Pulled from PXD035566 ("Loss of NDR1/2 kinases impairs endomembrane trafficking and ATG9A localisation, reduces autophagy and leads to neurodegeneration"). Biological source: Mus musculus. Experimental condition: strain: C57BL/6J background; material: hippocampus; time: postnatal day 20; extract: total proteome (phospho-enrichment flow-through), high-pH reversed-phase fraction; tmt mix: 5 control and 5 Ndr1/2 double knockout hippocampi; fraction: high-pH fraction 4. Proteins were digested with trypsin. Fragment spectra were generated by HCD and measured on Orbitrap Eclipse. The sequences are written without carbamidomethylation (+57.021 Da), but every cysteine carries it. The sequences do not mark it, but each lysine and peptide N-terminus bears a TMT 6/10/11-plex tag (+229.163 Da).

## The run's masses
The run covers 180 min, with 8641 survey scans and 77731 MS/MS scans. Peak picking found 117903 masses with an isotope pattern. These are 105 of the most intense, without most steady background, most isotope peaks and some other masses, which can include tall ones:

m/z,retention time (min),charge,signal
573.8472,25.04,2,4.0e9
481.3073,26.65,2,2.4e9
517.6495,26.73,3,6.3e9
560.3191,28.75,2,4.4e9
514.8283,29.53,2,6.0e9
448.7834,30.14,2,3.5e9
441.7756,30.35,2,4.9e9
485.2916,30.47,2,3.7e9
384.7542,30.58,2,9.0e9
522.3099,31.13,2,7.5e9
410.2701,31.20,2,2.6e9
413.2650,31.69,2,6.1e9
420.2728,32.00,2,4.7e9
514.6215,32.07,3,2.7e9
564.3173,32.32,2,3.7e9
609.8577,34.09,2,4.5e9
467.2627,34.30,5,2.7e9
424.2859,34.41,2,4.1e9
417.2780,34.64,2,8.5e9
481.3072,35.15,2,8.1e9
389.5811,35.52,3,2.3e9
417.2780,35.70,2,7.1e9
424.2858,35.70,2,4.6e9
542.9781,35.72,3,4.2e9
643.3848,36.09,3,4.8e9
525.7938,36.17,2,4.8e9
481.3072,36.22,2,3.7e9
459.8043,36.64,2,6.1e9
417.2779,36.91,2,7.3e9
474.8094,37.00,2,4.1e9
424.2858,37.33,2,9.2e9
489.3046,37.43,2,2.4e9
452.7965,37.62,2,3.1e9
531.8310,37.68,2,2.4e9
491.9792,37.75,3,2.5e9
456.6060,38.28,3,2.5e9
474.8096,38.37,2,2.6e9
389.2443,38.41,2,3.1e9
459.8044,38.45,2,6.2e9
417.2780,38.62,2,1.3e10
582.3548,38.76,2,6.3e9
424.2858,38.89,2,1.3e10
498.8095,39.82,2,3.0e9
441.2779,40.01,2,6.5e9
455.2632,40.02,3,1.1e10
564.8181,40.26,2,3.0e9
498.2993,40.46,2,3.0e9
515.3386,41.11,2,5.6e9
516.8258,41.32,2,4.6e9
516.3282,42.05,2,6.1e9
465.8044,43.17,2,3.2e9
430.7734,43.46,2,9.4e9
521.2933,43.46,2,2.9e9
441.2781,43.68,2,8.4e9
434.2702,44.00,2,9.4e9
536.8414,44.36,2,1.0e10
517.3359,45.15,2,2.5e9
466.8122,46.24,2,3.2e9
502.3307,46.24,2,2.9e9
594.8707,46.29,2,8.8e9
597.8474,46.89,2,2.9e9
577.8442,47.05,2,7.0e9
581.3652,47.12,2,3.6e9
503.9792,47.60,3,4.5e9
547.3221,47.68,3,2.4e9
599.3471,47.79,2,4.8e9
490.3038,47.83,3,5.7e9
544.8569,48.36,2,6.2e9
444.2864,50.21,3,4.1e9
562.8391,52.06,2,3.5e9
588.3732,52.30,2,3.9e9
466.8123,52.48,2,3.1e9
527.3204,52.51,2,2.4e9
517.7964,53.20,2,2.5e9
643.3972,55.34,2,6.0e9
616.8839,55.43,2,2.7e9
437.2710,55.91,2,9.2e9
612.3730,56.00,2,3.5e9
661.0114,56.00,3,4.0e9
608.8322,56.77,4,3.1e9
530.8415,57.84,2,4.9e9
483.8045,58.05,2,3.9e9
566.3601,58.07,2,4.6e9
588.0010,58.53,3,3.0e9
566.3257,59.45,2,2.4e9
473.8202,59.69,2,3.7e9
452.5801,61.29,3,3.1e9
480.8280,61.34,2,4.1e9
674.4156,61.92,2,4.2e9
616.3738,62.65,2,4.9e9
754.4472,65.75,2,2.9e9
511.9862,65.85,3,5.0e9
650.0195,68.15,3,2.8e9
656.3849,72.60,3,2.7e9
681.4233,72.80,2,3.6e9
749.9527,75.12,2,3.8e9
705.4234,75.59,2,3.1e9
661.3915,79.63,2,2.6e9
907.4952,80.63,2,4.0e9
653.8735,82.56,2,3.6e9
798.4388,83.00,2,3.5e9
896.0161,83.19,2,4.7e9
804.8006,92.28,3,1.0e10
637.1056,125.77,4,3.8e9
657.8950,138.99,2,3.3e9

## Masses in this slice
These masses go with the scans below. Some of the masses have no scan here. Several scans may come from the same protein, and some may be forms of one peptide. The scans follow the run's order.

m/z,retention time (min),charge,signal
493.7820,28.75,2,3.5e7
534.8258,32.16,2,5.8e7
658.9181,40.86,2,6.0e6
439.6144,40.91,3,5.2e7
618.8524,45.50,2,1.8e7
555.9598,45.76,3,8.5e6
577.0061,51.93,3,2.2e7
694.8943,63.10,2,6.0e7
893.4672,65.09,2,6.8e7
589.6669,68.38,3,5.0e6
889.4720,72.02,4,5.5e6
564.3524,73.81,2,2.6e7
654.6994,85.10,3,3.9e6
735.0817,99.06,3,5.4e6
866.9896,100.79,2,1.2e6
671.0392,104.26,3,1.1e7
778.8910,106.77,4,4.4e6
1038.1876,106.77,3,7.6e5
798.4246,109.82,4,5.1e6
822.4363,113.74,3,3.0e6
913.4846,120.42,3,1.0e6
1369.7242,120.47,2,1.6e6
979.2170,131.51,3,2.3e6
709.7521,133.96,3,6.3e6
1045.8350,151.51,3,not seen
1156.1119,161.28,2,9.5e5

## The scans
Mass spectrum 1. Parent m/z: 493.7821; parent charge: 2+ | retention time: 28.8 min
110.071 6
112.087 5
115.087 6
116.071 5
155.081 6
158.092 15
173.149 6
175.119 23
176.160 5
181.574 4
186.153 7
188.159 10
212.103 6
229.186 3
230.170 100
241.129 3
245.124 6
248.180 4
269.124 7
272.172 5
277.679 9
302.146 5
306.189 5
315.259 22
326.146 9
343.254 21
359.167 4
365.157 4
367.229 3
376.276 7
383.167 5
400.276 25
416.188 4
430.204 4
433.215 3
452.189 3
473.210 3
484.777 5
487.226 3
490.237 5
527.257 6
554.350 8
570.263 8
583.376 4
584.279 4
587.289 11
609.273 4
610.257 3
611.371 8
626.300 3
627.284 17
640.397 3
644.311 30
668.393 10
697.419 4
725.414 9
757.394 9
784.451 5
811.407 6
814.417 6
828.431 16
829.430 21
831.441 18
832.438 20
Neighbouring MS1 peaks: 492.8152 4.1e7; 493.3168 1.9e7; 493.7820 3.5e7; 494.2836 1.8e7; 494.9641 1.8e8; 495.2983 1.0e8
Candidates, best first: {"LGPGGGGSR": "99%"}
From: Transmembrane protein 11, mitochondrial (Tmem11, Q8BK08)
Fragment ions: 112.087 [R-NH3 immonium], 155.081 [int. GP], 158.092 [y1-NH3], 175.119 [y1], 212.103 [int. GPG], 230.170 [cleaved tag], 245.124 [y2-NH3], 269.124 [int. GPGG], 302.146 [y3-NH3], 315.259 [a1], 326.146 [int. PGGGG], 343.254 [b1], 359.167 [y4-NH3], 400.276 [b2], 416.188 [y5-NH3], 433.215 [y5], 473.210 [y6-NH3], 484.777 [p-H2O++], 490.237 [y6], 554.350 [b4], 570.263 [y7-NH3], 583.376 [a5], 587.289 [y7], 611.371 [b5], 626.300 [y8-H2O], 627.284 [y8-NH3], 640.397 [a6], 644.311 [y8], 668.393 [b6], 697.419 [a7], 725.414 [b7]

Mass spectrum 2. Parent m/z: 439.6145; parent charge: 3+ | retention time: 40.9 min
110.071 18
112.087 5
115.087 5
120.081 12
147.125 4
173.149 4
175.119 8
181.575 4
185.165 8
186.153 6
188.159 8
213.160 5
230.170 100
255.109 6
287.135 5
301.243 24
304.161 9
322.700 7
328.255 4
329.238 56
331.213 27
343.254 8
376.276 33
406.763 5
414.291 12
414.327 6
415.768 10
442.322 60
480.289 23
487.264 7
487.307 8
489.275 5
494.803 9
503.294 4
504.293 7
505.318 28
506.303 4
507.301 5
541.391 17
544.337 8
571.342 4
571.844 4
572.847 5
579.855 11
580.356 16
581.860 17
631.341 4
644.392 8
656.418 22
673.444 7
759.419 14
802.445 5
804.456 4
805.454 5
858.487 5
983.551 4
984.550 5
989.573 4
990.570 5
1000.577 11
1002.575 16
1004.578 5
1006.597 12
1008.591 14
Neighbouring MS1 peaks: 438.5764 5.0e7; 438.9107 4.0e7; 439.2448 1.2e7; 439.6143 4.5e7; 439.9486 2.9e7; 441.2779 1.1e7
Candidates, best first: {"VLVDREK": "99%"}
From: Leucine-rich PPR motif-containing protein, mitochondrial (Lrpprc, Q6PB66)
Fragment ions: 112.087 [R-NH3 immonium], 185.165 [int. LV-CO], 213.160 [int. LV], 230.170 [cleaved tag], 301.243 [a1], 322.700 [y3-NH3++], 329.238 [b1], 331.213 [y3++], 376.276 [y1], 406.763 [b5++], 414.327 [a2], 442.322 [b2], 487.307 [y2-H2O], 494.803 [y6++], 505.318 [y2], 541.391 [b3], 644.392 [y3-NH3], 656.418 [b4], 759.419 [y4-NH3], 858.487 [y5-NH3]

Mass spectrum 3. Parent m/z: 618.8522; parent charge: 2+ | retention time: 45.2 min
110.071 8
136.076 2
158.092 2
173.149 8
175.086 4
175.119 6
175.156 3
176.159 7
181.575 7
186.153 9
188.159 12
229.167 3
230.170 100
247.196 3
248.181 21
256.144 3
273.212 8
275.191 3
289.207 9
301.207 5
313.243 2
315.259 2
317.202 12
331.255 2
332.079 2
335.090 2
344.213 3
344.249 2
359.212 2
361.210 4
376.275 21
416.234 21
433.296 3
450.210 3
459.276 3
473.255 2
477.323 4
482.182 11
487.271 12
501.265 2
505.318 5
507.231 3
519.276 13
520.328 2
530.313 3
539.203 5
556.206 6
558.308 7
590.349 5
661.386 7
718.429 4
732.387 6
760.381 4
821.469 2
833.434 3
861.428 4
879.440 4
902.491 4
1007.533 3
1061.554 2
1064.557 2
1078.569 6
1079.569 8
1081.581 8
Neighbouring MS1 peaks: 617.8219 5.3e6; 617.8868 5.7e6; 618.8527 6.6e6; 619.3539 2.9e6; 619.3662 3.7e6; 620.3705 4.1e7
Candidates, best first: {"ADAAW(ox)TK": "90%"}
From: Leucine-rich PPR motif-containing protein, mitochondrial (Lrpprc, Q6PB66)
Fragment ions: 230.170 [cleaved tag], 273.212 [a1], 301.207 [b1], 376.275 [y1], 416.234 [b2], 459.276 [a3], 477.323 [y2], 487.271 [b3], 530.313 [a4], 558.308 [b4], 661.386 [y3-H2O], 732.387 [a5], 760.381 [b5], 821.469 [y5], 833.434 [a6], 861.428 [b6]

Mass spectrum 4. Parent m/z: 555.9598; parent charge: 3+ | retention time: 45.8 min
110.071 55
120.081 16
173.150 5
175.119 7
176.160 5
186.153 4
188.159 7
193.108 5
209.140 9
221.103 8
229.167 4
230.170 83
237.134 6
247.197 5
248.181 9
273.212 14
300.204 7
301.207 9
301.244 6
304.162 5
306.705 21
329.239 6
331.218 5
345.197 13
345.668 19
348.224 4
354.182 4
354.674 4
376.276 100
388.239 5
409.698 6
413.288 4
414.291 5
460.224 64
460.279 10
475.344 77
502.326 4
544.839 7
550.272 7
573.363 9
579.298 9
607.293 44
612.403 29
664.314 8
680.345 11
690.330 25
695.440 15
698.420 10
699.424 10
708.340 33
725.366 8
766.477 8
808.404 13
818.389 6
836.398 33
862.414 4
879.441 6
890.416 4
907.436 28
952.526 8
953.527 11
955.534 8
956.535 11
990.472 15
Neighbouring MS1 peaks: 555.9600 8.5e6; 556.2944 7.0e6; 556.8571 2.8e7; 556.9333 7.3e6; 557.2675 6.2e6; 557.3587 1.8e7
Candidates, best first: {"DDFTQAM(ox)HVK": "99%"}
From: Leucine-rich PPR motif-containing protein, mitochondrial (Lrpprc, Q6PB66)
Fragment ions: 110.071 [H immonium], 120.081 [F immonium], 209.140 [int. HV-CO], 230.170 [cleaved tag], 237.134 [int. HV], 306.705 [y3++], 345.197 [b1], 376.276 [y1], 460.224 [b2], 475.344 [y2], 579.298 [a3], 607.293 [b3], 612.403 [y3], 680.345 [a4], 690.330 [b4-H2O], 695.440 [y4-CH4SO], 708.340 [b4], 766.477 [y5-CH4SO], 808.404 [a5], 818.389 [b5-H2O], 836.398 [b5], 879.441 [a6], 890.416 [b6-NH3], 907.436 [b6], 990.472 [b7-CH4SO]

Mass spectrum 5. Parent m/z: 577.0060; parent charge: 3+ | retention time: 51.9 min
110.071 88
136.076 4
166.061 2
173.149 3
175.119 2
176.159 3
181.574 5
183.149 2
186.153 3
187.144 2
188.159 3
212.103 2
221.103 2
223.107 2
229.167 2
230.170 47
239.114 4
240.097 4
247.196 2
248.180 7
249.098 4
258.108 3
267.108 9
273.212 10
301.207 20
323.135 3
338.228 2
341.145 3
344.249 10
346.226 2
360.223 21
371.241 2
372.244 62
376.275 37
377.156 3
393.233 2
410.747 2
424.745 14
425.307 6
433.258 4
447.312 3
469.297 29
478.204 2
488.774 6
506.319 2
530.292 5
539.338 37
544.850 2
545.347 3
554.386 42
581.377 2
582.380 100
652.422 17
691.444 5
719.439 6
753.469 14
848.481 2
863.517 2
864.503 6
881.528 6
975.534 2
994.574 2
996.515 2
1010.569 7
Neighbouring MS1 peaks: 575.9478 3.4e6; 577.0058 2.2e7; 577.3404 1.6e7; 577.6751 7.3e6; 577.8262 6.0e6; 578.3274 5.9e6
Candidates, best first: {"AAPIHEQTLYK": "99%"}
From: Large ribosomal subunit protein mL37 (Mrpl37, Q921S7)
Fragment ions: 110.071 [H immonium], 136.076 [Y immonium], 230.170 [cleaved tag], 239.114 [int. HE-CO], 240.097 [int. EQ-H2O], 249.098 [int. HE-H2O], 258.108 [int. EQ], 267.108 [int. HE], 273.212 [a1], 301.207 [b1], 344.249 [a2], 360.223 [b5++], 372.244 [b2], 376.275 [y1], 424.745 [b6++], 469.297 [b3], 488.774 [b7++], 530.292 [b8-H2O++], 539.338 [y2], 554.386 [a4], 582.380 [b4], 652.422 [y3], 691.444 [a5], 719.439 [b5], 753.469 [y4], 848.481 [b6], 863.517 [y5-H2O], 864.503 [y5-NH3], 881.528 [y5], 1010.569 [y6]

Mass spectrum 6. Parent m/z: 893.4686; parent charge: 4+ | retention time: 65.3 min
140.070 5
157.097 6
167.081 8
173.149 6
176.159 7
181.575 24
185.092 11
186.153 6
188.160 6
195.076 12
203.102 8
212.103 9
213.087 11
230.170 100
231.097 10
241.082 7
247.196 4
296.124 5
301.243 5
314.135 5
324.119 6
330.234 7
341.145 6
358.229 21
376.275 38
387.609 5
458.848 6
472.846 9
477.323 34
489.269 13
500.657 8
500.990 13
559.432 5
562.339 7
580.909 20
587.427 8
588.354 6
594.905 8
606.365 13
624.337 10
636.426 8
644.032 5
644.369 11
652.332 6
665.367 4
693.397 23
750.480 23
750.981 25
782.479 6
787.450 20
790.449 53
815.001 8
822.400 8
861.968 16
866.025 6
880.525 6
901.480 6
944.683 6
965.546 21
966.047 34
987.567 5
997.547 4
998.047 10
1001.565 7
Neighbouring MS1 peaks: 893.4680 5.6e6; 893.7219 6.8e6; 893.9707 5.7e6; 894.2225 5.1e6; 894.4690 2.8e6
Candidates, best first: {"KKPFM(ox)LDEEGDAQTEETQPSETK": "90%"}
From: Eukaryotic translation initiation factor 2 subunit 2 (Eif2s2, Q99L45)
Fragment ions: 230.170 [cleaved tag], 296.124 [int. PSE-H2O], 314.135 [int. PSE], 376.275 [y1], 472.846 [b2++], 477.323 [y2], 559.432 [a1], 587.427 [b1], 588.354 [y3-H2O], 594.905 [b4++], 606.365 [y3], 665.367 [b11+++], 693.397 [y4], 782.479 [b7++], 790.449 [y5], 901.480 [y6-NH3], 944.683 [b2], 997.547 [b11++], 998.047 [b11++ isotope]
Likely also present: QMYM(ox)SLPQGEK, 2+, precursor 893.47. Ions: 489.269 [b2], 562.339 [y3], 652.332 [b3], 787.450 [y5], 987.567 [y7]

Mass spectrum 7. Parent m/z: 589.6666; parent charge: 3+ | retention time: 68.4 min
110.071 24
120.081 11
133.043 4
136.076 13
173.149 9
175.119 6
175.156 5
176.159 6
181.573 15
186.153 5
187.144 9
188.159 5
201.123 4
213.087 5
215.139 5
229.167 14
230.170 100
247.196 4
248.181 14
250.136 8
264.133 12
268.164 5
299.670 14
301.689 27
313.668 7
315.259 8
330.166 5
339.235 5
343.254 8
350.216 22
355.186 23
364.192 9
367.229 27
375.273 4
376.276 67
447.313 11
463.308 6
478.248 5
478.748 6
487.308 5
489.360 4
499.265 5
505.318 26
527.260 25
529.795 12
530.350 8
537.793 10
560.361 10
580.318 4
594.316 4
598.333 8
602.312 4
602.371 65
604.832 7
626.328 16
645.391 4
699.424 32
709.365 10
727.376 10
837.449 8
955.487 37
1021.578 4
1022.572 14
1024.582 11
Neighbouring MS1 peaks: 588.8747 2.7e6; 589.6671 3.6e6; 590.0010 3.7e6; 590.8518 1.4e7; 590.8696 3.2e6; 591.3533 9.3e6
Candidates, best first: {"HCVTLDLPPEK": "99%"}
From: Leucine-rich PPR motif-containing protein, mitochondrial (Lrpprc, Q6PB66)
Fragment ions: 110.071 [H immonium], 133.043 [C(cam) immonium], 187.144 [int. TL-CO], 201.123 [int. VT], 215.139 [int. TL], 230.170 [cleaved tag], 264.133 [b2++], 301.689 [y3++], 313.668 [b3++], 330.166 [int. TLD], 339.235 [a1], 350.216 [y4++], 355.186 [b4-H2O++], 364.192 [b4++], 367.229 [b1], 376.276 [y1], 478.248 [b6++], 487.308 [y2-H2O], 499.265 [a2], 505.318 [y2], 527.260 [b2], 598.333 [a3], 602.371 [y3], 626.328 [b3], 699.424 [y4], 709.365 [b4-H2O], 727.376 [b4], 955.487 [b6]

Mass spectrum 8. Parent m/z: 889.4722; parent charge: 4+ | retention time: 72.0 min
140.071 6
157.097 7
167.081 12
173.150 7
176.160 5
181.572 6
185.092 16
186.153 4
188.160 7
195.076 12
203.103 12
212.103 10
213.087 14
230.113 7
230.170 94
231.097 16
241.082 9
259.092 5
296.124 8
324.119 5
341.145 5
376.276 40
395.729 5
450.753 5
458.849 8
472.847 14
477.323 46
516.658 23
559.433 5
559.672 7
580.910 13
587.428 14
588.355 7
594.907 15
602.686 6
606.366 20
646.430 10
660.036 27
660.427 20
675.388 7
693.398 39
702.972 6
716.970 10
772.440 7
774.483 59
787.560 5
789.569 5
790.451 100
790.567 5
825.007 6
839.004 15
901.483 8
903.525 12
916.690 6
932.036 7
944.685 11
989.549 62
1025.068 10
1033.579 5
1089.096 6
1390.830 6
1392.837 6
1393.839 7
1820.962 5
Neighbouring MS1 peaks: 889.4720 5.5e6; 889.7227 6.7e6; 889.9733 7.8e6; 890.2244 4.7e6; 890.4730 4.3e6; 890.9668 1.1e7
Compared with scan 6, this peptide measures about 15.99 Da lighter. Recurring here: scan 6's b2, b2++, b4++, y1, y2, y3, y4 and y5. Shifted by that mass, divided by the ion's charge: that scan's b7++ to 774.483, b11++ to 989.549, b11+++ to 660.036.
Candidates, best first: {"KKPFMLDEEGDAQTEETQPSETK": "99%"}
From: Eukaryotic translation initiation factor 2 subunit 2 (Eif2s2, Q99L45)
Fragment ions: 157.097 [int. PS-CO], 167.081 [int. PS-H2O], 185.092 [int. PS], 203.103 [int. TE-CO], 212.103 [int. QT-H2O], 213.087 [int. TE-H2O], 230.113 [int. QT], 230.170 [cleaved tag], 231.097 [int. TE], 241.082 [int. EE-H2O], 259.092 [int. EE], 376.276 [y1], 395.729 [y5++], 450.753 [y6-H2O++], 472.847 [b2++], 477.323 [y2], 516.658 [b7+++], 559.433 [a1], 559.672 [b8+++], 587.428 [b1], 588.355 [y3-H2O], 594.907 [b4++], 602.686 [b9+++], 606.366 [y3], 660.036 [b11+++], 660.427 [b5++], 675.388 [y4-H2O], 693.398 [y4], 716.970 [b6++], 772.440 [y5-H2O], 774.483 [b7++], 790.451 [y5], 839.004 [b8++], 901.483 [y6-NH3], 903.525 [b9++], 916.690 [a2], 932.036 [b10++], 944.685 [b2], 989.549 [b11++], 1025.068 [b12++], 1089.096 [b13++]

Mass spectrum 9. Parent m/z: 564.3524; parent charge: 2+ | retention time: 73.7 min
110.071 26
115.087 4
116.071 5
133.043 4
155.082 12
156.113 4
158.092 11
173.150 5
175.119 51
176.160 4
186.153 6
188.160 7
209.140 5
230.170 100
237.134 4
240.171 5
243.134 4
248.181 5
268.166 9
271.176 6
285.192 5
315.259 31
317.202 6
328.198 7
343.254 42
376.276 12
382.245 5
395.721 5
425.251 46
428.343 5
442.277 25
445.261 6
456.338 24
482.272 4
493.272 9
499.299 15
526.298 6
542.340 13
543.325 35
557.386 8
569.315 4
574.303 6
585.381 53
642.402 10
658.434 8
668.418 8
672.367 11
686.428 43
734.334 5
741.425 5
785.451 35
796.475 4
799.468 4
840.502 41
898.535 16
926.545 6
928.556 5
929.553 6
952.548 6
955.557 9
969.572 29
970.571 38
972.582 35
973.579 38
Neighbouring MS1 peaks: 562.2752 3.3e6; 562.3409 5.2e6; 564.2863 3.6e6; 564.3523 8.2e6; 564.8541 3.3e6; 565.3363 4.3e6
Candidates, best first: {"IIETPGIR": "99%"}
From: Leucine-rich PPR motif-containing protein, mitochondrial (Lrpprc, Q6PB66)
Fragment ions: 155.082 [int. PG], 158.092 [y1-NH3], 175.119 [y1], 230.170 [cleaved tag], 243.134 [int. IE], 268.166 [int. PGI], 271.176 [y2-NH3], 315.259 [a1], 328.198 [y3-NH3], 343.254 [b1], 425.251 [y4-NH3], 428.343 [a2], 442.277 [y4], 456.338 [b2], 526.298 [y5-NH3], 543.325 [y5], 557.386 [a3], 585.381 [b3], 658.434 [a4], 668.418 [b4-H2O], 672.367 [y6], 686.428 [b4], 785.451 [y7], 840.502 [b6]

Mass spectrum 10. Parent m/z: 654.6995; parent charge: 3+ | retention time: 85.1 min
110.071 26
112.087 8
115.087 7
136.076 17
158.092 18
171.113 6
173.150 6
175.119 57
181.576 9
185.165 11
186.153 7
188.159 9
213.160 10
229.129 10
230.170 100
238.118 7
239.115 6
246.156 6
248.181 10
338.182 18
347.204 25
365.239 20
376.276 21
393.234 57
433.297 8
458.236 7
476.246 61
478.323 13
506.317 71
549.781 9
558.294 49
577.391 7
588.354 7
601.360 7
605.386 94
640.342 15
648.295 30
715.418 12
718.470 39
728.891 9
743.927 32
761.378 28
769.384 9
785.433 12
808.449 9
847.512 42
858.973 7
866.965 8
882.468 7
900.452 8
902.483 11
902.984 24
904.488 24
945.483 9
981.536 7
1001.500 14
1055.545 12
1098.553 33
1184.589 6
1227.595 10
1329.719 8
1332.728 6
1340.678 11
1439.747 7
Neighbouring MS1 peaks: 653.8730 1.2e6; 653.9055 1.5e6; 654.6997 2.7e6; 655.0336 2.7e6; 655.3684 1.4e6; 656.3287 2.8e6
Candidates, best first: {"YIVIEPTRIGDETAR": "99%"}
From: Transmembrane protein 11, mitochondrial (Tmem11, Q8BK08)
Fragment ions: 112.087 [R-NH3 immonium], 136.076 [Y immonium], 158.092 [y1-NH3], 171.113 [int. IG], 175.119 [y1], 185.165 [int. IV-CO], 213.160 [int. IV], 229.129 [y2-NH3], 230.170 [cleaved tag], 246.156 [y2], 347.204 [y3], 365.239 [a1], 393.234 [b1], 458.236 [y4-H2O], 476.246 [y4], 478.323 [a2], 506.317 [b2], 549.781 [y10-NH3++], 558.294 [y10++], 577.391 [a3], 601.360 [b8++], 605.386 [b3], 640.342 [int. PTRIGD], 648.295 [y6], 718.470 [b4], 728.891 [y13++], 743.927 [b11++], 761.378 [y7], 785.433 [y14++], 808.449 [b12++], 847.512 [b5], 858.973 [b13++], 900.452 [y8-NH3], 1001.500 [y9-NH3], 1098.553 [y10-NH3], 1227.595 [y11-NH3], 1340.678 [y12-NH3], 1439.747 [y13-NH3]

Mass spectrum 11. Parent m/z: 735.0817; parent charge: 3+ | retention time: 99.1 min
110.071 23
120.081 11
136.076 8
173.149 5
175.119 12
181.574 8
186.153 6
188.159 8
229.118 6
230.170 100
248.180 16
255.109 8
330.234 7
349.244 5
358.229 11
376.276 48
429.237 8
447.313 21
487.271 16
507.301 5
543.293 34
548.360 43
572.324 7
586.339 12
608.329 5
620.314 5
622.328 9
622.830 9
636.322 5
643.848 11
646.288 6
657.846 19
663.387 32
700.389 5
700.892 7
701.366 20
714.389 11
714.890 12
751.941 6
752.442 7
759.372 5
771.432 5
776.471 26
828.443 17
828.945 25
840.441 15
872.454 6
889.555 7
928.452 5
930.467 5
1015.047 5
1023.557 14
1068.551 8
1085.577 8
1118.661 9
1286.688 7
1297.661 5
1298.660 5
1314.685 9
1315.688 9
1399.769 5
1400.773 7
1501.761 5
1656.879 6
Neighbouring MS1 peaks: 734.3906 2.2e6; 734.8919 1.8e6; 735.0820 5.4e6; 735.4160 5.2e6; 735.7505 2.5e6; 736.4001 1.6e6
Candidates, best first: {"QEVDRLDASAILDTAK": "99%"}
From: Leucine-rich PPR motif-containing protein, mitochondrial (Lrpprc, Q6PB66)
Fragment ions: 229.118 [int. EV], 230.170 [cleaved tag], 330.234 [a1], 358.229 [b1], 376.276 [y1], 429.237 [b5++], 447.313 [y2], 487.271 [b2], 543.293 [b7++], 548.360 [y3], 586.339 [b3], 622.328 [b9++], 622.830 [b9++ isotope], 657.846 [b10++], 663.387 [y4], 701.366 [b4], 714.389 [b11++], 714.890 [b11++ isotope], 751.941 [y12++], 752.442 [y12++ isotope], 776.471 [y5], 828.443 [b13++], 828.945 [b13++ isotope], 840.441 [b5-NH3], 889.555 [y6], 1068.551 [b7-NH3], 1085.577 [b7], 1118.661 [y9], 1286.688 [a10], 1297.661 [b10-NH3], 1298.660 [b10-NH3 isotope], 1314.685 [b10], 1315.688 [b10 isotope]

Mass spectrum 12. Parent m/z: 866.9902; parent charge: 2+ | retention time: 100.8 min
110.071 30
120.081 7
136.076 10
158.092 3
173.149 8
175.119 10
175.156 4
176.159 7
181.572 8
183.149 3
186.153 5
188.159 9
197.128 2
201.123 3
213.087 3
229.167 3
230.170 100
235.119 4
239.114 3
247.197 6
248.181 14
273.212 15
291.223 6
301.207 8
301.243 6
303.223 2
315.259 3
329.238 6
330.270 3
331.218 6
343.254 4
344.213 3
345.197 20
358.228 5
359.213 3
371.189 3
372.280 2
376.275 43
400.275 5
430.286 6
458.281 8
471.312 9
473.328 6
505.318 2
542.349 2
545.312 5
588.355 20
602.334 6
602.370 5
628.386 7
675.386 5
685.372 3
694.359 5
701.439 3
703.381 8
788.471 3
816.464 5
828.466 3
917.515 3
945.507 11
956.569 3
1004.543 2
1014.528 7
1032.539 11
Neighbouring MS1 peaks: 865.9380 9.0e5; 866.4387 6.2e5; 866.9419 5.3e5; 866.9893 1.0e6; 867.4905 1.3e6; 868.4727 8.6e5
Candidates, best first: {"DLSGTLESIPDK": "99%"}
From: Apolipoprotein C-I (Apoc1, P34928)
Fragment ions: 230.170 [cleaved tag], 345.197 [b1], 376.275 [y1], 430.286 [a2], 458.281 [b2], 545.312 [b3], 588.355 [y3], 602.334 [b4], 675.386 [a5], 685.372 [b5-H2O], 701.439 [y4], 703.381 [b5], 788.471 [y5], 816.464 [b6], 917.515 [y6], 945.507 [b7], 1004.543 [a8], 1014.528 [b8-H2O], 1032.539 [b8]

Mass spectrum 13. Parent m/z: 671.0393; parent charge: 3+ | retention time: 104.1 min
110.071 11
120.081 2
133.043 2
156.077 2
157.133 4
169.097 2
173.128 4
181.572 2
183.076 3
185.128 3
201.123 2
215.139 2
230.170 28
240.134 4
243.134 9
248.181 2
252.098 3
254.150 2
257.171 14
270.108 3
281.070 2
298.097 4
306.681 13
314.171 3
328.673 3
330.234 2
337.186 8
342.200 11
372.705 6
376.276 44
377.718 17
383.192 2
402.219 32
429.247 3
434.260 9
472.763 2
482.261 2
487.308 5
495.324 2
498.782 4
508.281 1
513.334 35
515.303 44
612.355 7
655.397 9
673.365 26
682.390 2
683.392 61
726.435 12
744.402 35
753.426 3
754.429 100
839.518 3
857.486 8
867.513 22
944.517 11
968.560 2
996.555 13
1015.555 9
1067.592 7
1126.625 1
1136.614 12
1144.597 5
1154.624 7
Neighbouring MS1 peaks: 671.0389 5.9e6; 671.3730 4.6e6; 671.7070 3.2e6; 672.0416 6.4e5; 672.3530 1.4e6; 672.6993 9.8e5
Candidates, best first: {"GDLPAALEASIACHK": "99%"}
From: Leucine-rich PPR motif-containing protein, mitochondrial (Lrpprc, Q6PB66)
Fragment ions: 110.071 [H immonium], 133.043 [C(cam) immonium], 157.133 [int. AL-CO], 169.097 [int. PA], 173.128 [int. SI-CO], 185.128 [int. AL], 201.123 [int. SI], 215.139 [int. LE-CO], 230.170 [cleaved tag], 240.134 [int. PAA], 243.134 [int. LE], 257.171 [y2++], 298.097 [int. CH], 314.171 [int. ALE], 328.673 [y3-NH3++], 337.186 [y3++], 372.705 [y4++], 376.276 [y1], 402.219 [b2], 429.247 [y5++], 472.763 [y6++], 482.261 [int. PAALE], 487.308 [a3], 495.324 [y2-H2O], 508.281 [y7++], 513.334 [y2], 515.303 [b3], 612.355 [b4], 655.397 [a5], 673.365 [y3], 683.392 [b5], 726.435 [a6], 744.402 [y4], 754.429 [b6], 839.518 [a7], 857.486 [y5], 867.513 [b7], 944.517 [y6], 968.560 [a8], 996.555 [b8], 1015.555 [y7], 1067.592 [b9], 1126.625 [a10], 1136.614 [b10-H2O], 1144.597 [y8], 1154.624 [b10]

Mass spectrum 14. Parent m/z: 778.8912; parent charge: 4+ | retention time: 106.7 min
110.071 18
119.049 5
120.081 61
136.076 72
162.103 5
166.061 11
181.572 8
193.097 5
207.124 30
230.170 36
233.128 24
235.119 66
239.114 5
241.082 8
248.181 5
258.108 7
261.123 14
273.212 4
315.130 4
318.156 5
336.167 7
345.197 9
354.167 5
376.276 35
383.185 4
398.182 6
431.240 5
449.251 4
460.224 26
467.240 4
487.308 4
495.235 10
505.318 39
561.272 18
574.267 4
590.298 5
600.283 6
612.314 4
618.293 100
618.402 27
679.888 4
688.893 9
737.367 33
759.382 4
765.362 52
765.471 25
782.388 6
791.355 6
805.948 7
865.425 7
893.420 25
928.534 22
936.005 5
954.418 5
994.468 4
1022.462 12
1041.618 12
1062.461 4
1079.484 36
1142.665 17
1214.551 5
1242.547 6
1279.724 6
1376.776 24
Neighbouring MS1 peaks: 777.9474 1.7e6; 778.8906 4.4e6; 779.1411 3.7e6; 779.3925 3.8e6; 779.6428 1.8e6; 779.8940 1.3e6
Candidates, best first: {"DDTGFQEGYPYPHPHTLYFLEK": "99%"}
From: Large ribosomal subunit protein mL37 (Mrpl37, Q921S7)
Fragment ions: 110.071 [H immonium], 120.081 [F immonium], 136.076 [Y immonium], 207.124 [int. PH-CO], 230.170 [cleaved tag], 233.128 [int. YP-CO], 235.119 [int. PH], 239.114 [int. HT], 258.108 [int. QE], 261.123 [int. YP], 315.130 [int. QEG], 318.156 [int. PHT-H2O], 336.167 [int. PHT], 345.197 [b1], 376.276 [y1], 398.182 [int. YPH], 449.251 [int. PHTL], 460.224 [b2], 487.308 [y2-H2O], 495.235 [int. PYPH], 505.318 [y2], 561.272 [b3], 590.298 [a4], 600.283 [b4-H2O], 612.314 [int. PHTLY], 618.293 [b4], 618.402 [y3], 679.888 [y9-H2O++], 688.893 [y9++], 737.367 [a5], 759.382 [int. PHTLYF], 765.362 [b5], 765.471 [y4], 805.948 [y11++], 865.425 [a6], 893.420 [b6], 928.534 [y5], 936.005 [y13++], 994.468 [a7], 1022.462 [b7], 1041.618 [y6], 1062.461 [b8-NH3], 1079.484 [b8], 1142.665 [y7], 1214.551 [a9], 1242.547 [b9], 1279.724 [y8], 1376.776 [y9]

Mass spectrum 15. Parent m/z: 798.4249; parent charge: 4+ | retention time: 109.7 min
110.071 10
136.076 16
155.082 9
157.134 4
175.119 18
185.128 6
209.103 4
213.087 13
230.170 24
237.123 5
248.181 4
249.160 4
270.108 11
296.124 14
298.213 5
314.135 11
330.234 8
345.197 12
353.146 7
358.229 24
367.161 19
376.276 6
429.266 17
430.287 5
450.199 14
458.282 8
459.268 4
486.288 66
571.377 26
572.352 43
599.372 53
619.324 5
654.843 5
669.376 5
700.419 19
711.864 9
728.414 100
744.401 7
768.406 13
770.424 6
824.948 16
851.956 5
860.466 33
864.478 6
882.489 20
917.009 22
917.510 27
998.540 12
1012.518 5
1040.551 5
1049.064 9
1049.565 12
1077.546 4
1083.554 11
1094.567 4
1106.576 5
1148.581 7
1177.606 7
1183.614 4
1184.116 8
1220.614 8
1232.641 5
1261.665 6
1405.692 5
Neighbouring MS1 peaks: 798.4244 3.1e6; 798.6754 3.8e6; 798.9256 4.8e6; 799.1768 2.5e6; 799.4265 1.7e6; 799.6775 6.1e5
Candidates, best first: {"QAGIEPGPDTYLALLNAHAERGDIGQVR": "99%"}
From: Leucine-rich PPR motif-containing protein, mitochondrial (Lrpprc, Q6PB66)
Fragment ions: 110.071 [H immonium], 136.076 [Y immonium], 155.082 [int. PG], 157.134 [int. LA-CO], 175.119 [y1], 185.128 [int. LA], 209.103 [int. AH], 213.087 [int. PD], 230.170 [cleaved tag], 270.108 [int. GPD], 296.124 [int. PDT-H2O], 298.213 [int. LAL], 314.135 [int. PDT], 330.234 [a1], 358.229 [b1], 367.161 [int. PGPD], 429.266 [b2], 459.268 [y4], 486.288 [b3], 571.377 [a4], 572.352 [y5], 599.372 [b4], 619.324 [y11++], 654.843 [y12++], 700.419 [a5], 711.864 [y13++], 728.414 [b5], 744.401 [y7], 768.406 [y14++], 824.948 [y15++], 851.956 [y16-NH3++], 860.466 [y16++], 864.478 [b7-H2O], 882.489 [b7], 917.009 [y17++], 917.510 [y17++ isotope], 998.540 [y18++], 1012.518 [y9-NH3], 1040.551 [y19-NH3++], 1049.064 [y19++], 1049.565 [y19++ isotope], 1077.546 [b9-NH3], 1083.554 [y10-NH3], 1094.567 [b9], 1106.576 [y20++], 1177.606 [b10-H2O], 1183.614 [y22++], 1184.116 [y22++ isotope], 1220.614 [y11-NH3], 1405.692 [y13-NH3]

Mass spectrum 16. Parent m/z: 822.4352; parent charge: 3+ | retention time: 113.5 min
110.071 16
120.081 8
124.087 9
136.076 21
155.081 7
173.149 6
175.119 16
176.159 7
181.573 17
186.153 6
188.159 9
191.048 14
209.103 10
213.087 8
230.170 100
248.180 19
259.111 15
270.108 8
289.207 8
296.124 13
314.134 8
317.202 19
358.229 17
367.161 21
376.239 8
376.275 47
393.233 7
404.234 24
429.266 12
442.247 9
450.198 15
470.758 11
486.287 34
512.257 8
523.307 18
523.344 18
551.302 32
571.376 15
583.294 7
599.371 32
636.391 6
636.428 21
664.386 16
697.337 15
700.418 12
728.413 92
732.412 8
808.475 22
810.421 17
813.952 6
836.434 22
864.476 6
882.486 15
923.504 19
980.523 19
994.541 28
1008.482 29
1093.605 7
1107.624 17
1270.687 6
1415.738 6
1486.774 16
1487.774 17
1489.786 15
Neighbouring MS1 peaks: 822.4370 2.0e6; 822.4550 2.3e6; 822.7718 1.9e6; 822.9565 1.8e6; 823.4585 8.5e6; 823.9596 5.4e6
Compared with scan 15, this peptide measures about 725.39 Da lighter. The peaks in common include that scan's b1, b2, b3, b4, b5, b7 and y1.
Candidates, best first: {"QAGIEPGPDTYLALLNAHAER": "99%"}
From: Leucine-rich PPR motif-containing protein, mitochondrial (Lrpprc, Q6PB66)
Fragment ions: 110.071 [H immonium], 136.076 [Y immonium], 175.119 [y1], 230.170 [cleaved tag], 270.108 [int. GPD], 296.124 [int. PDT-H2O], 314.134 [int. PDT], 358.229 [b1], 367.161 [int. PGPD], 429.266 [b2], 486.287 [b3], 512.257 [y4], 571.376 [a4], 583.294 [y5], 599.371 [b4], 697.337 [y6], 700.418 [a5], 728.413 [b5], 810.421 [y7], 864.476 [b7-H2O], 882.486 [b7], 923.504 [y8], 994.541 [y9], 1107.624 [y10], 1270.687 [y11], 1486.774 [y13], 1487.774 [y13 isotope]
Likely also present: SSFIGDGDIFK, 2+, precursor 822.45. Ions: 376.275 [y1], 404.234 [b2], 523.344 [y2], 551.302 [b3], 636.428 [y3], 664.386 [b4], 808.475 [y5], 836.434 [b6], 980.523 [y7], 1008.482 [b8], 1093.605 [y8]

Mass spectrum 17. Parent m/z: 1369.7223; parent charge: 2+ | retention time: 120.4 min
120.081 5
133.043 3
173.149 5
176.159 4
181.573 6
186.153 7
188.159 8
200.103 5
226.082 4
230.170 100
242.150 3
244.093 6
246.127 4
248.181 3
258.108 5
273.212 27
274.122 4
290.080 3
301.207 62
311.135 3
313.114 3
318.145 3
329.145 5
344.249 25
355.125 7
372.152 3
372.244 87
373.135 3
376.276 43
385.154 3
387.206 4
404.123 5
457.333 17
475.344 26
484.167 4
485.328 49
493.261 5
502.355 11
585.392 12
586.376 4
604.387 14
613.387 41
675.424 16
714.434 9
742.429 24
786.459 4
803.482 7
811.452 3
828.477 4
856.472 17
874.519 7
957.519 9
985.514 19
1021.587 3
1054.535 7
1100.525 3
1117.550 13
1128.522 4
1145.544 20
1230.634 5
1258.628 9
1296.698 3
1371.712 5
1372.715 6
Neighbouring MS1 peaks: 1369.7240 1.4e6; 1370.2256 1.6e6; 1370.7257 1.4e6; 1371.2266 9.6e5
Candidates, best first: {"AALQENECLLASSTFAQAEVK": "99%"}
From: Leucine-rich PPR motif-containing protein, mitochondrial (Lrpprc, Q6PB66)
Fragment ions: 120.081 [F immonium], 133.043 [C(cam) immonium], 200.103 [int. AQ], 226.082 [int. EN-H2O], 230.170 [cleaved tag], 242.150 [int. LQ], 244.093 [int. EN], 246.127 [int. CL-CO], 258.108 [int. QE], 273.212 [a1], 274.122 [int. CL], 290.080 [int. EC], 301.207 [b1], 311.135 [int. QAE-H2O], 329.145 [int. QAE], 344.249 [a2], 355.125 [int. ENE-H2O], 372.152 [int. QEN], 372.244 [b2], 373.135 [int. ENE], 376.276 [y1], 387.206 [int. CLL], 404.123 [int. NEC], 457.333 [a3], 475.344 [y2], 485.328 [b3], 585.392 [a4], 586.376 [y3-H2O], 604.387 [y3], 613.387 [b4], 675.424 [y4], 714.434 [a5], 742.429 [b5], 786.459 [y5-NH3], 803.482 [y5], 828.477 [a6], 856.472 [b6], 874.519 [y6], 957.519 [a7], 985.514 [b7], 1021.587 [y7], 1054.535 [y17-H2O++], 1117.550 [a8], 1128.522 [b8-NH3], 1145.544 [b8], 1230.634 [a9], 1258.628 [b9], 1296.698 [y10], 1371.712 [b10], 1372.715 [b10 isotope]

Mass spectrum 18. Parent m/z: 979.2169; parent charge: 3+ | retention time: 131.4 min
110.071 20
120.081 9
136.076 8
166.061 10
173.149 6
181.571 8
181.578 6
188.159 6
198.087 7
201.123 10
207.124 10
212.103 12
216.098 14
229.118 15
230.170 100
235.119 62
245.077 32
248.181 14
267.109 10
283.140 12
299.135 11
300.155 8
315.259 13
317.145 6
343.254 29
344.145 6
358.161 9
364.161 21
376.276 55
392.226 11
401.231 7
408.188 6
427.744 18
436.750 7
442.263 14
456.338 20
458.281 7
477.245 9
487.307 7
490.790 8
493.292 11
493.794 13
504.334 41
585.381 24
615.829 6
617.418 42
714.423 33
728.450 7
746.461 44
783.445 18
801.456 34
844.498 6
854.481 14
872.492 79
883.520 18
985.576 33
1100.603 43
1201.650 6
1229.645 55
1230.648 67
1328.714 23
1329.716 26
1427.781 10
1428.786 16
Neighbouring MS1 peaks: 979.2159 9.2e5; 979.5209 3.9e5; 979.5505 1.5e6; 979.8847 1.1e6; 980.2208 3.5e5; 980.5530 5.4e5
Candidates, best first: {"LIEESAIDEVVVTNTIPHEIQK": "99%"}
From: Phosphoribosyl pyrophosphate synthase-associated protein 2 (Prpsap2, Q8R574)
Fragment ions: 110.071 [H immonium], 198.087 [int. TN-H2O], 201.123 [int. VT], 207.124 [int. PH-CO], 216.098 [int. TN], 229.118 [int. ID], 230.170 [cleaved tag], 235.119 [int. PH], 245.077 [int. DE], 267.109 [int. HE], 299.135 [int. TNT-H2O], 300.155 [int. AID], 315.259 [a1], 317.145 [int. TNT], 343.254 [b1], 344.145 [int. DEV], 358.161 [int. IDE], 364.161 [int. PHE], 376.276 [y1], 442.263 [y5++], 456.338 [b2], 477.245 [int. IPHE], 487.307 [y2-NH3], 490.790 [y6++], 504.334 [y2], 585.381 [b3], 617.418 [y3], 714.423 [b4], 728.450 [y4-H2O], 746.461 [y4], 783.445 [b5-H2O], 801.456 [b5], 844.498 [a6], 854.481 [b6-H2O], 872.492 [b6], 883.520 [y5], 985.576 [b7], 1100.603 [b8], 1201.650 [a9], 1229.645 [b9], 1230.648 [b9 isotope], 1328.714 [b10], 1329.716 [b10 isotope], 1427.781 [b11], 1428.786 [b11 isotope]

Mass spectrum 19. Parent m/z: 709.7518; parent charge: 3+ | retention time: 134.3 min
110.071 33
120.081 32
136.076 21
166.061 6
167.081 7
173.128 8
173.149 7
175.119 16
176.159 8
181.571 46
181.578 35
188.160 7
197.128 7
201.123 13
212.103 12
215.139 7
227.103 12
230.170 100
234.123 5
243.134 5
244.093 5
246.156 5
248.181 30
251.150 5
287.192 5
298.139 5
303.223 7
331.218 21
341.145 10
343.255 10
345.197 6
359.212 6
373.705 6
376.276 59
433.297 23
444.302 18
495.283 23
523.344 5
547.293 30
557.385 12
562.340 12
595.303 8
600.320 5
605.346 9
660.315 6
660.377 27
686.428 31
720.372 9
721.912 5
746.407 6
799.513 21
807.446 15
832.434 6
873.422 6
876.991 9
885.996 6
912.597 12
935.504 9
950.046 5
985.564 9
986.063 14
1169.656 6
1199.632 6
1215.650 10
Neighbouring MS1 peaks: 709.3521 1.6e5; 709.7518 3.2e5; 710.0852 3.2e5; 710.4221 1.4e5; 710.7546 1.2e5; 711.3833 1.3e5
Candidates, best first: {"TLLELIPELRDNDK": "99%"}
From: Leucine-rich PPR motif-containing protein, mitochondrial (Lrpprc, Q6PB66)
Fragment ions: 230.170 [cleaved tag], 246.156 [y2++], 303.223 [a1], 331.218 [b1], 376.276 [y1], 444.302 [b2], 495.283 [y6++], 557.385 [b3], 605.346 [y3], 686.428 [b4], 720.372 [y4], 799.513 [b5], 912.597 [b6], 1215.650 [y8]

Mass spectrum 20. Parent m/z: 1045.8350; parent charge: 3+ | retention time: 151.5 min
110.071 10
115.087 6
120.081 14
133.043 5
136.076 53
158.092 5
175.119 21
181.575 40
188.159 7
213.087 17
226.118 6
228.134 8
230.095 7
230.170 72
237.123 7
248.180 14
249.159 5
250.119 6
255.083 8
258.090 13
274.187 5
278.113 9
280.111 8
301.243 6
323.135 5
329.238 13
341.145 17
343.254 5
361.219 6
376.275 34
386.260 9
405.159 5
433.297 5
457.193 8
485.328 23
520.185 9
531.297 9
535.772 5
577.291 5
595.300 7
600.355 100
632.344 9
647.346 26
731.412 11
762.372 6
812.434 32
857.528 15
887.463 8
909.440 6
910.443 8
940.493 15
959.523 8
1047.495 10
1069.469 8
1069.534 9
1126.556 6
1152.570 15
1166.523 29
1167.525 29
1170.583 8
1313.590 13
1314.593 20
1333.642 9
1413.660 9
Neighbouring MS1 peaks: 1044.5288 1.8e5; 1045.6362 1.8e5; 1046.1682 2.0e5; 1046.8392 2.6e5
Candidates, best first: {"VGVDPDQETYINYVFPCFDSAQSVR": "99%"}
From: Leucine-rich PPR motif-containing protein, mitochondrial (Lrpprc, Q6PB66)
Fragment ions: 120.081 [F immonium], 133.043 [C(cam) immonium], 136.076 [Y immonium], 158.092 [y1-NH3], 175.119 [y1], 213.087 [int. DP], 228.134 [int. IN], 230.095 [int. PC-CO], 230.170 [cleaved tag], 250.119 [int. NY-CO], 258.090 [int. PC], 274.187 [y2], 278.113 [int. NY], 301.243 [a1], 329.238 [b1], 341.145 [int. PDQ], 361.219 [y3], 386.260 [b2], 405.159 [int. FPC], 485.328 [b3], 520.185 [int. PCFD], 600.355 [b4], 647.346 [y6], 762.372 [y7], 812.434 [b6], 909.440 [y8], 940.493 [b7], 1069.469 [y9], 1069.534 [b8], 1152.570 [b9-H2O], 1166.523 [y10], 1167.525 [y10 isotope], 1170.583 [b9], 1313.590 [y11], 1314.593 [y11 isotope], 1333.642 [b10]

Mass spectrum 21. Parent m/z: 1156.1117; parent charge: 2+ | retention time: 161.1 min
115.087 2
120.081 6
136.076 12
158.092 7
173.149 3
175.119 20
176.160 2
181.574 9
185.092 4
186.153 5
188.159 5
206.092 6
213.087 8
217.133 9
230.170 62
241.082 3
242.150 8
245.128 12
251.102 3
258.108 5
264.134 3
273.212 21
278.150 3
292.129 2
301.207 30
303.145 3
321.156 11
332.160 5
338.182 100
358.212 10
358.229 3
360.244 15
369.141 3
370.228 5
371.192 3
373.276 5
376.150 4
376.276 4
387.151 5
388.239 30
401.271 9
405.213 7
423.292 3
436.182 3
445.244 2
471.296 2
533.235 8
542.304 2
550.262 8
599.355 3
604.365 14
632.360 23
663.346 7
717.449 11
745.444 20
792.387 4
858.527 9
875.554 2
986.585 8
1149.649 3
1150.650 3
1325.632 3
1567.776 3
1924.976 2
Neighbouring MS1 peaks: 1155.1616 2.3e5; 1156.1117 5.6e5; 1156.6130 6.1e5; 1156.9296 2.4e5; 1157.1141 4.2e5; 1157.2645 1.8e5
Candidates, best first: {"ASPFLLQYIQEEIPDYR": "99%"}
From: Phosphoribosyl pyrophosphate synthase-associated protein 2 (Prpsap2, Q8R574)
Fragment ions: 120.081 [F immonium], 136.076 [Y immonium], 158.092 [y1-NH3], 175.119 [y1], 185.092 [int. SP], 213.087 [int. PD], 217.133 [int. PF-CO], 230.170 [cleaved tag], 242.150 [int. LQ], 245.128 [int. PF], 258.108 [int. QE], 264.134 [int. QY-CO], 273.212 [a1], 292.129 [int. QY], 301.207 [b1], 321.156 [y2-NH3], 332.160 [int. SPF], 338.182 [y2], 358.212 [int. PFL], 360.244 [a2], 369.141 [int. QEE-H2O], 370.228 [b2-H2O], 371.192 [int. IQE], 376.150 [int. PDY], 387.151 [int. QEE], 388.239 [b2], 405.213 [int. LQY], 436.182 [y3-NH3], 445.244 [int. SPFL], 471.296 [int. PFLL], 533.235 [y4-NH3], 550.262 [y4], 599.355 [int. PFLLQ], 604.365 [a4], 632.360 [b4], 663.346 [y5], 717.449 [a5], 745.444 [b5], 792.387 [y6], 858.527 [b6], 986.585 [b7], 1149.649 [b8], 1150.650 [b8 isotope], 1325.632 [y10]

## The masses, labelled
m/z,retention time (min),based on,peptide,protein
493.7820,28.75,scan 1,LGPGGGGSR,Tmem11
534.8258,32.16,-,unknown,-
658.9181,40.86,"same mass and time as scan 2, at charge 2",VLVDREK,Lrpprc
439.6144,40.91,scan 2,VLVDREK,Lrpprc
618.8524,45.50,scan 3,ADAAW(ox)TK,Lrpprc
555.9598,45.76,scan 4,DDFTQAM(ox)HVK,Lrpprc
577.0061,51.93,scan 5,AAPIHEQTLYK,Mrpl37
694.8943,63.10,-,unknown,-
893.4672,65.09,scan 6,KKPFM(ox)LDEEGDAQTEETQPSETK,Eif2s2
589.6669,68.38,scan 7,HCVTLDLPPEK,Lrpprc
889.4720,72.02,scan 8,KKPFMLDEEGDAQTEETQPSETK,Eif2s2
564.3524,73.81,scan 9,IIETPGIR,Lrpprc
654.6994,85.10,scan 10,YIVIEPTRIGDETAR,Tmem11
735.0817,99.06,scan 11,QEVDRLDASAILDTAK,Lrpprc
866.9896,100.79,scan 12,DLSGTLESIPDK,Apoc1
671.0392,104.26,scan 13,GDLPAALEASIACHK,Lrpprc
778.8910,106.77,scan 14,DDTGFQEGYPYPHPHTLYFLEK,Mrpl37
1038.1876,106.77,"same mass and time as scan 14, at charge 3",DDTGFQEGYPYPHPHTLYFLEK,Mrpl37
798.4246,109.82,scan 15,QAGIEPGPDTYLALLNAHAERGDIGQVR,Lrpprc
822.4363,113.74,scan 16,QAGIEPGPDTYLALLNAHAER,Lrpprc
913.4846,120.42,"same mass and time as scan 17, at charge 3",AALQENECLLASSTFAQAEVK,Lrpprc
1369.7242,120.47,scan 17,AALQENECLLASSTFAQAEVK,Lrpprc
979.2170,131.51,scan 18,LIEESAIDEVVVTNTIPHEIQK,Prpsap2
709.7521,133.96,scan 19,TLLELIPELRDNDK,Lrpprc
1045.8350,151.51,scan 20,VGVDPDQETYINYVFPCFDSAQSVR,Lrpprc
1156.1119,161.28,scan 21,ASPFLLQYIQEEIPDYR,Prpsap2

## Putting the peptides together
- Scans 1 and 10: 2 peptides of Transmembrane protein 11, mitochondrial (Tmem11, Q8BK08). These scans cover residues 9-17 and 57-71 of its 190 residues.
- Scans 2, 3, 4, 7, 9, 11, 13, 15, 16, 17, 19 and 20: 12 peptides of Leucine-rich PPR motif-containing protein, mitochondrial (Lrpprc, Q6PB66). These scans cover residues 259-286, 378-388, 467-512, 643-649, 734-749, 835-849, 909-916, 973-979, 1080-1089 and 1304-1317 of its 1392 residues.
- Scans 5 and 14: 2 peptides of Large ribosomal subunit protein mL37 (Mrpl37, Q921S7). These scans cover residues 90-100 and 275-296 of its 423 residues.
- Scans 18 and 21: 2 peptides of Phosphoribosyl pyrophosphate synthase-associated protein 2 (Prpsap2, Q8R574). These scans cover residues 165-181 and 309-330 of its 369 residues.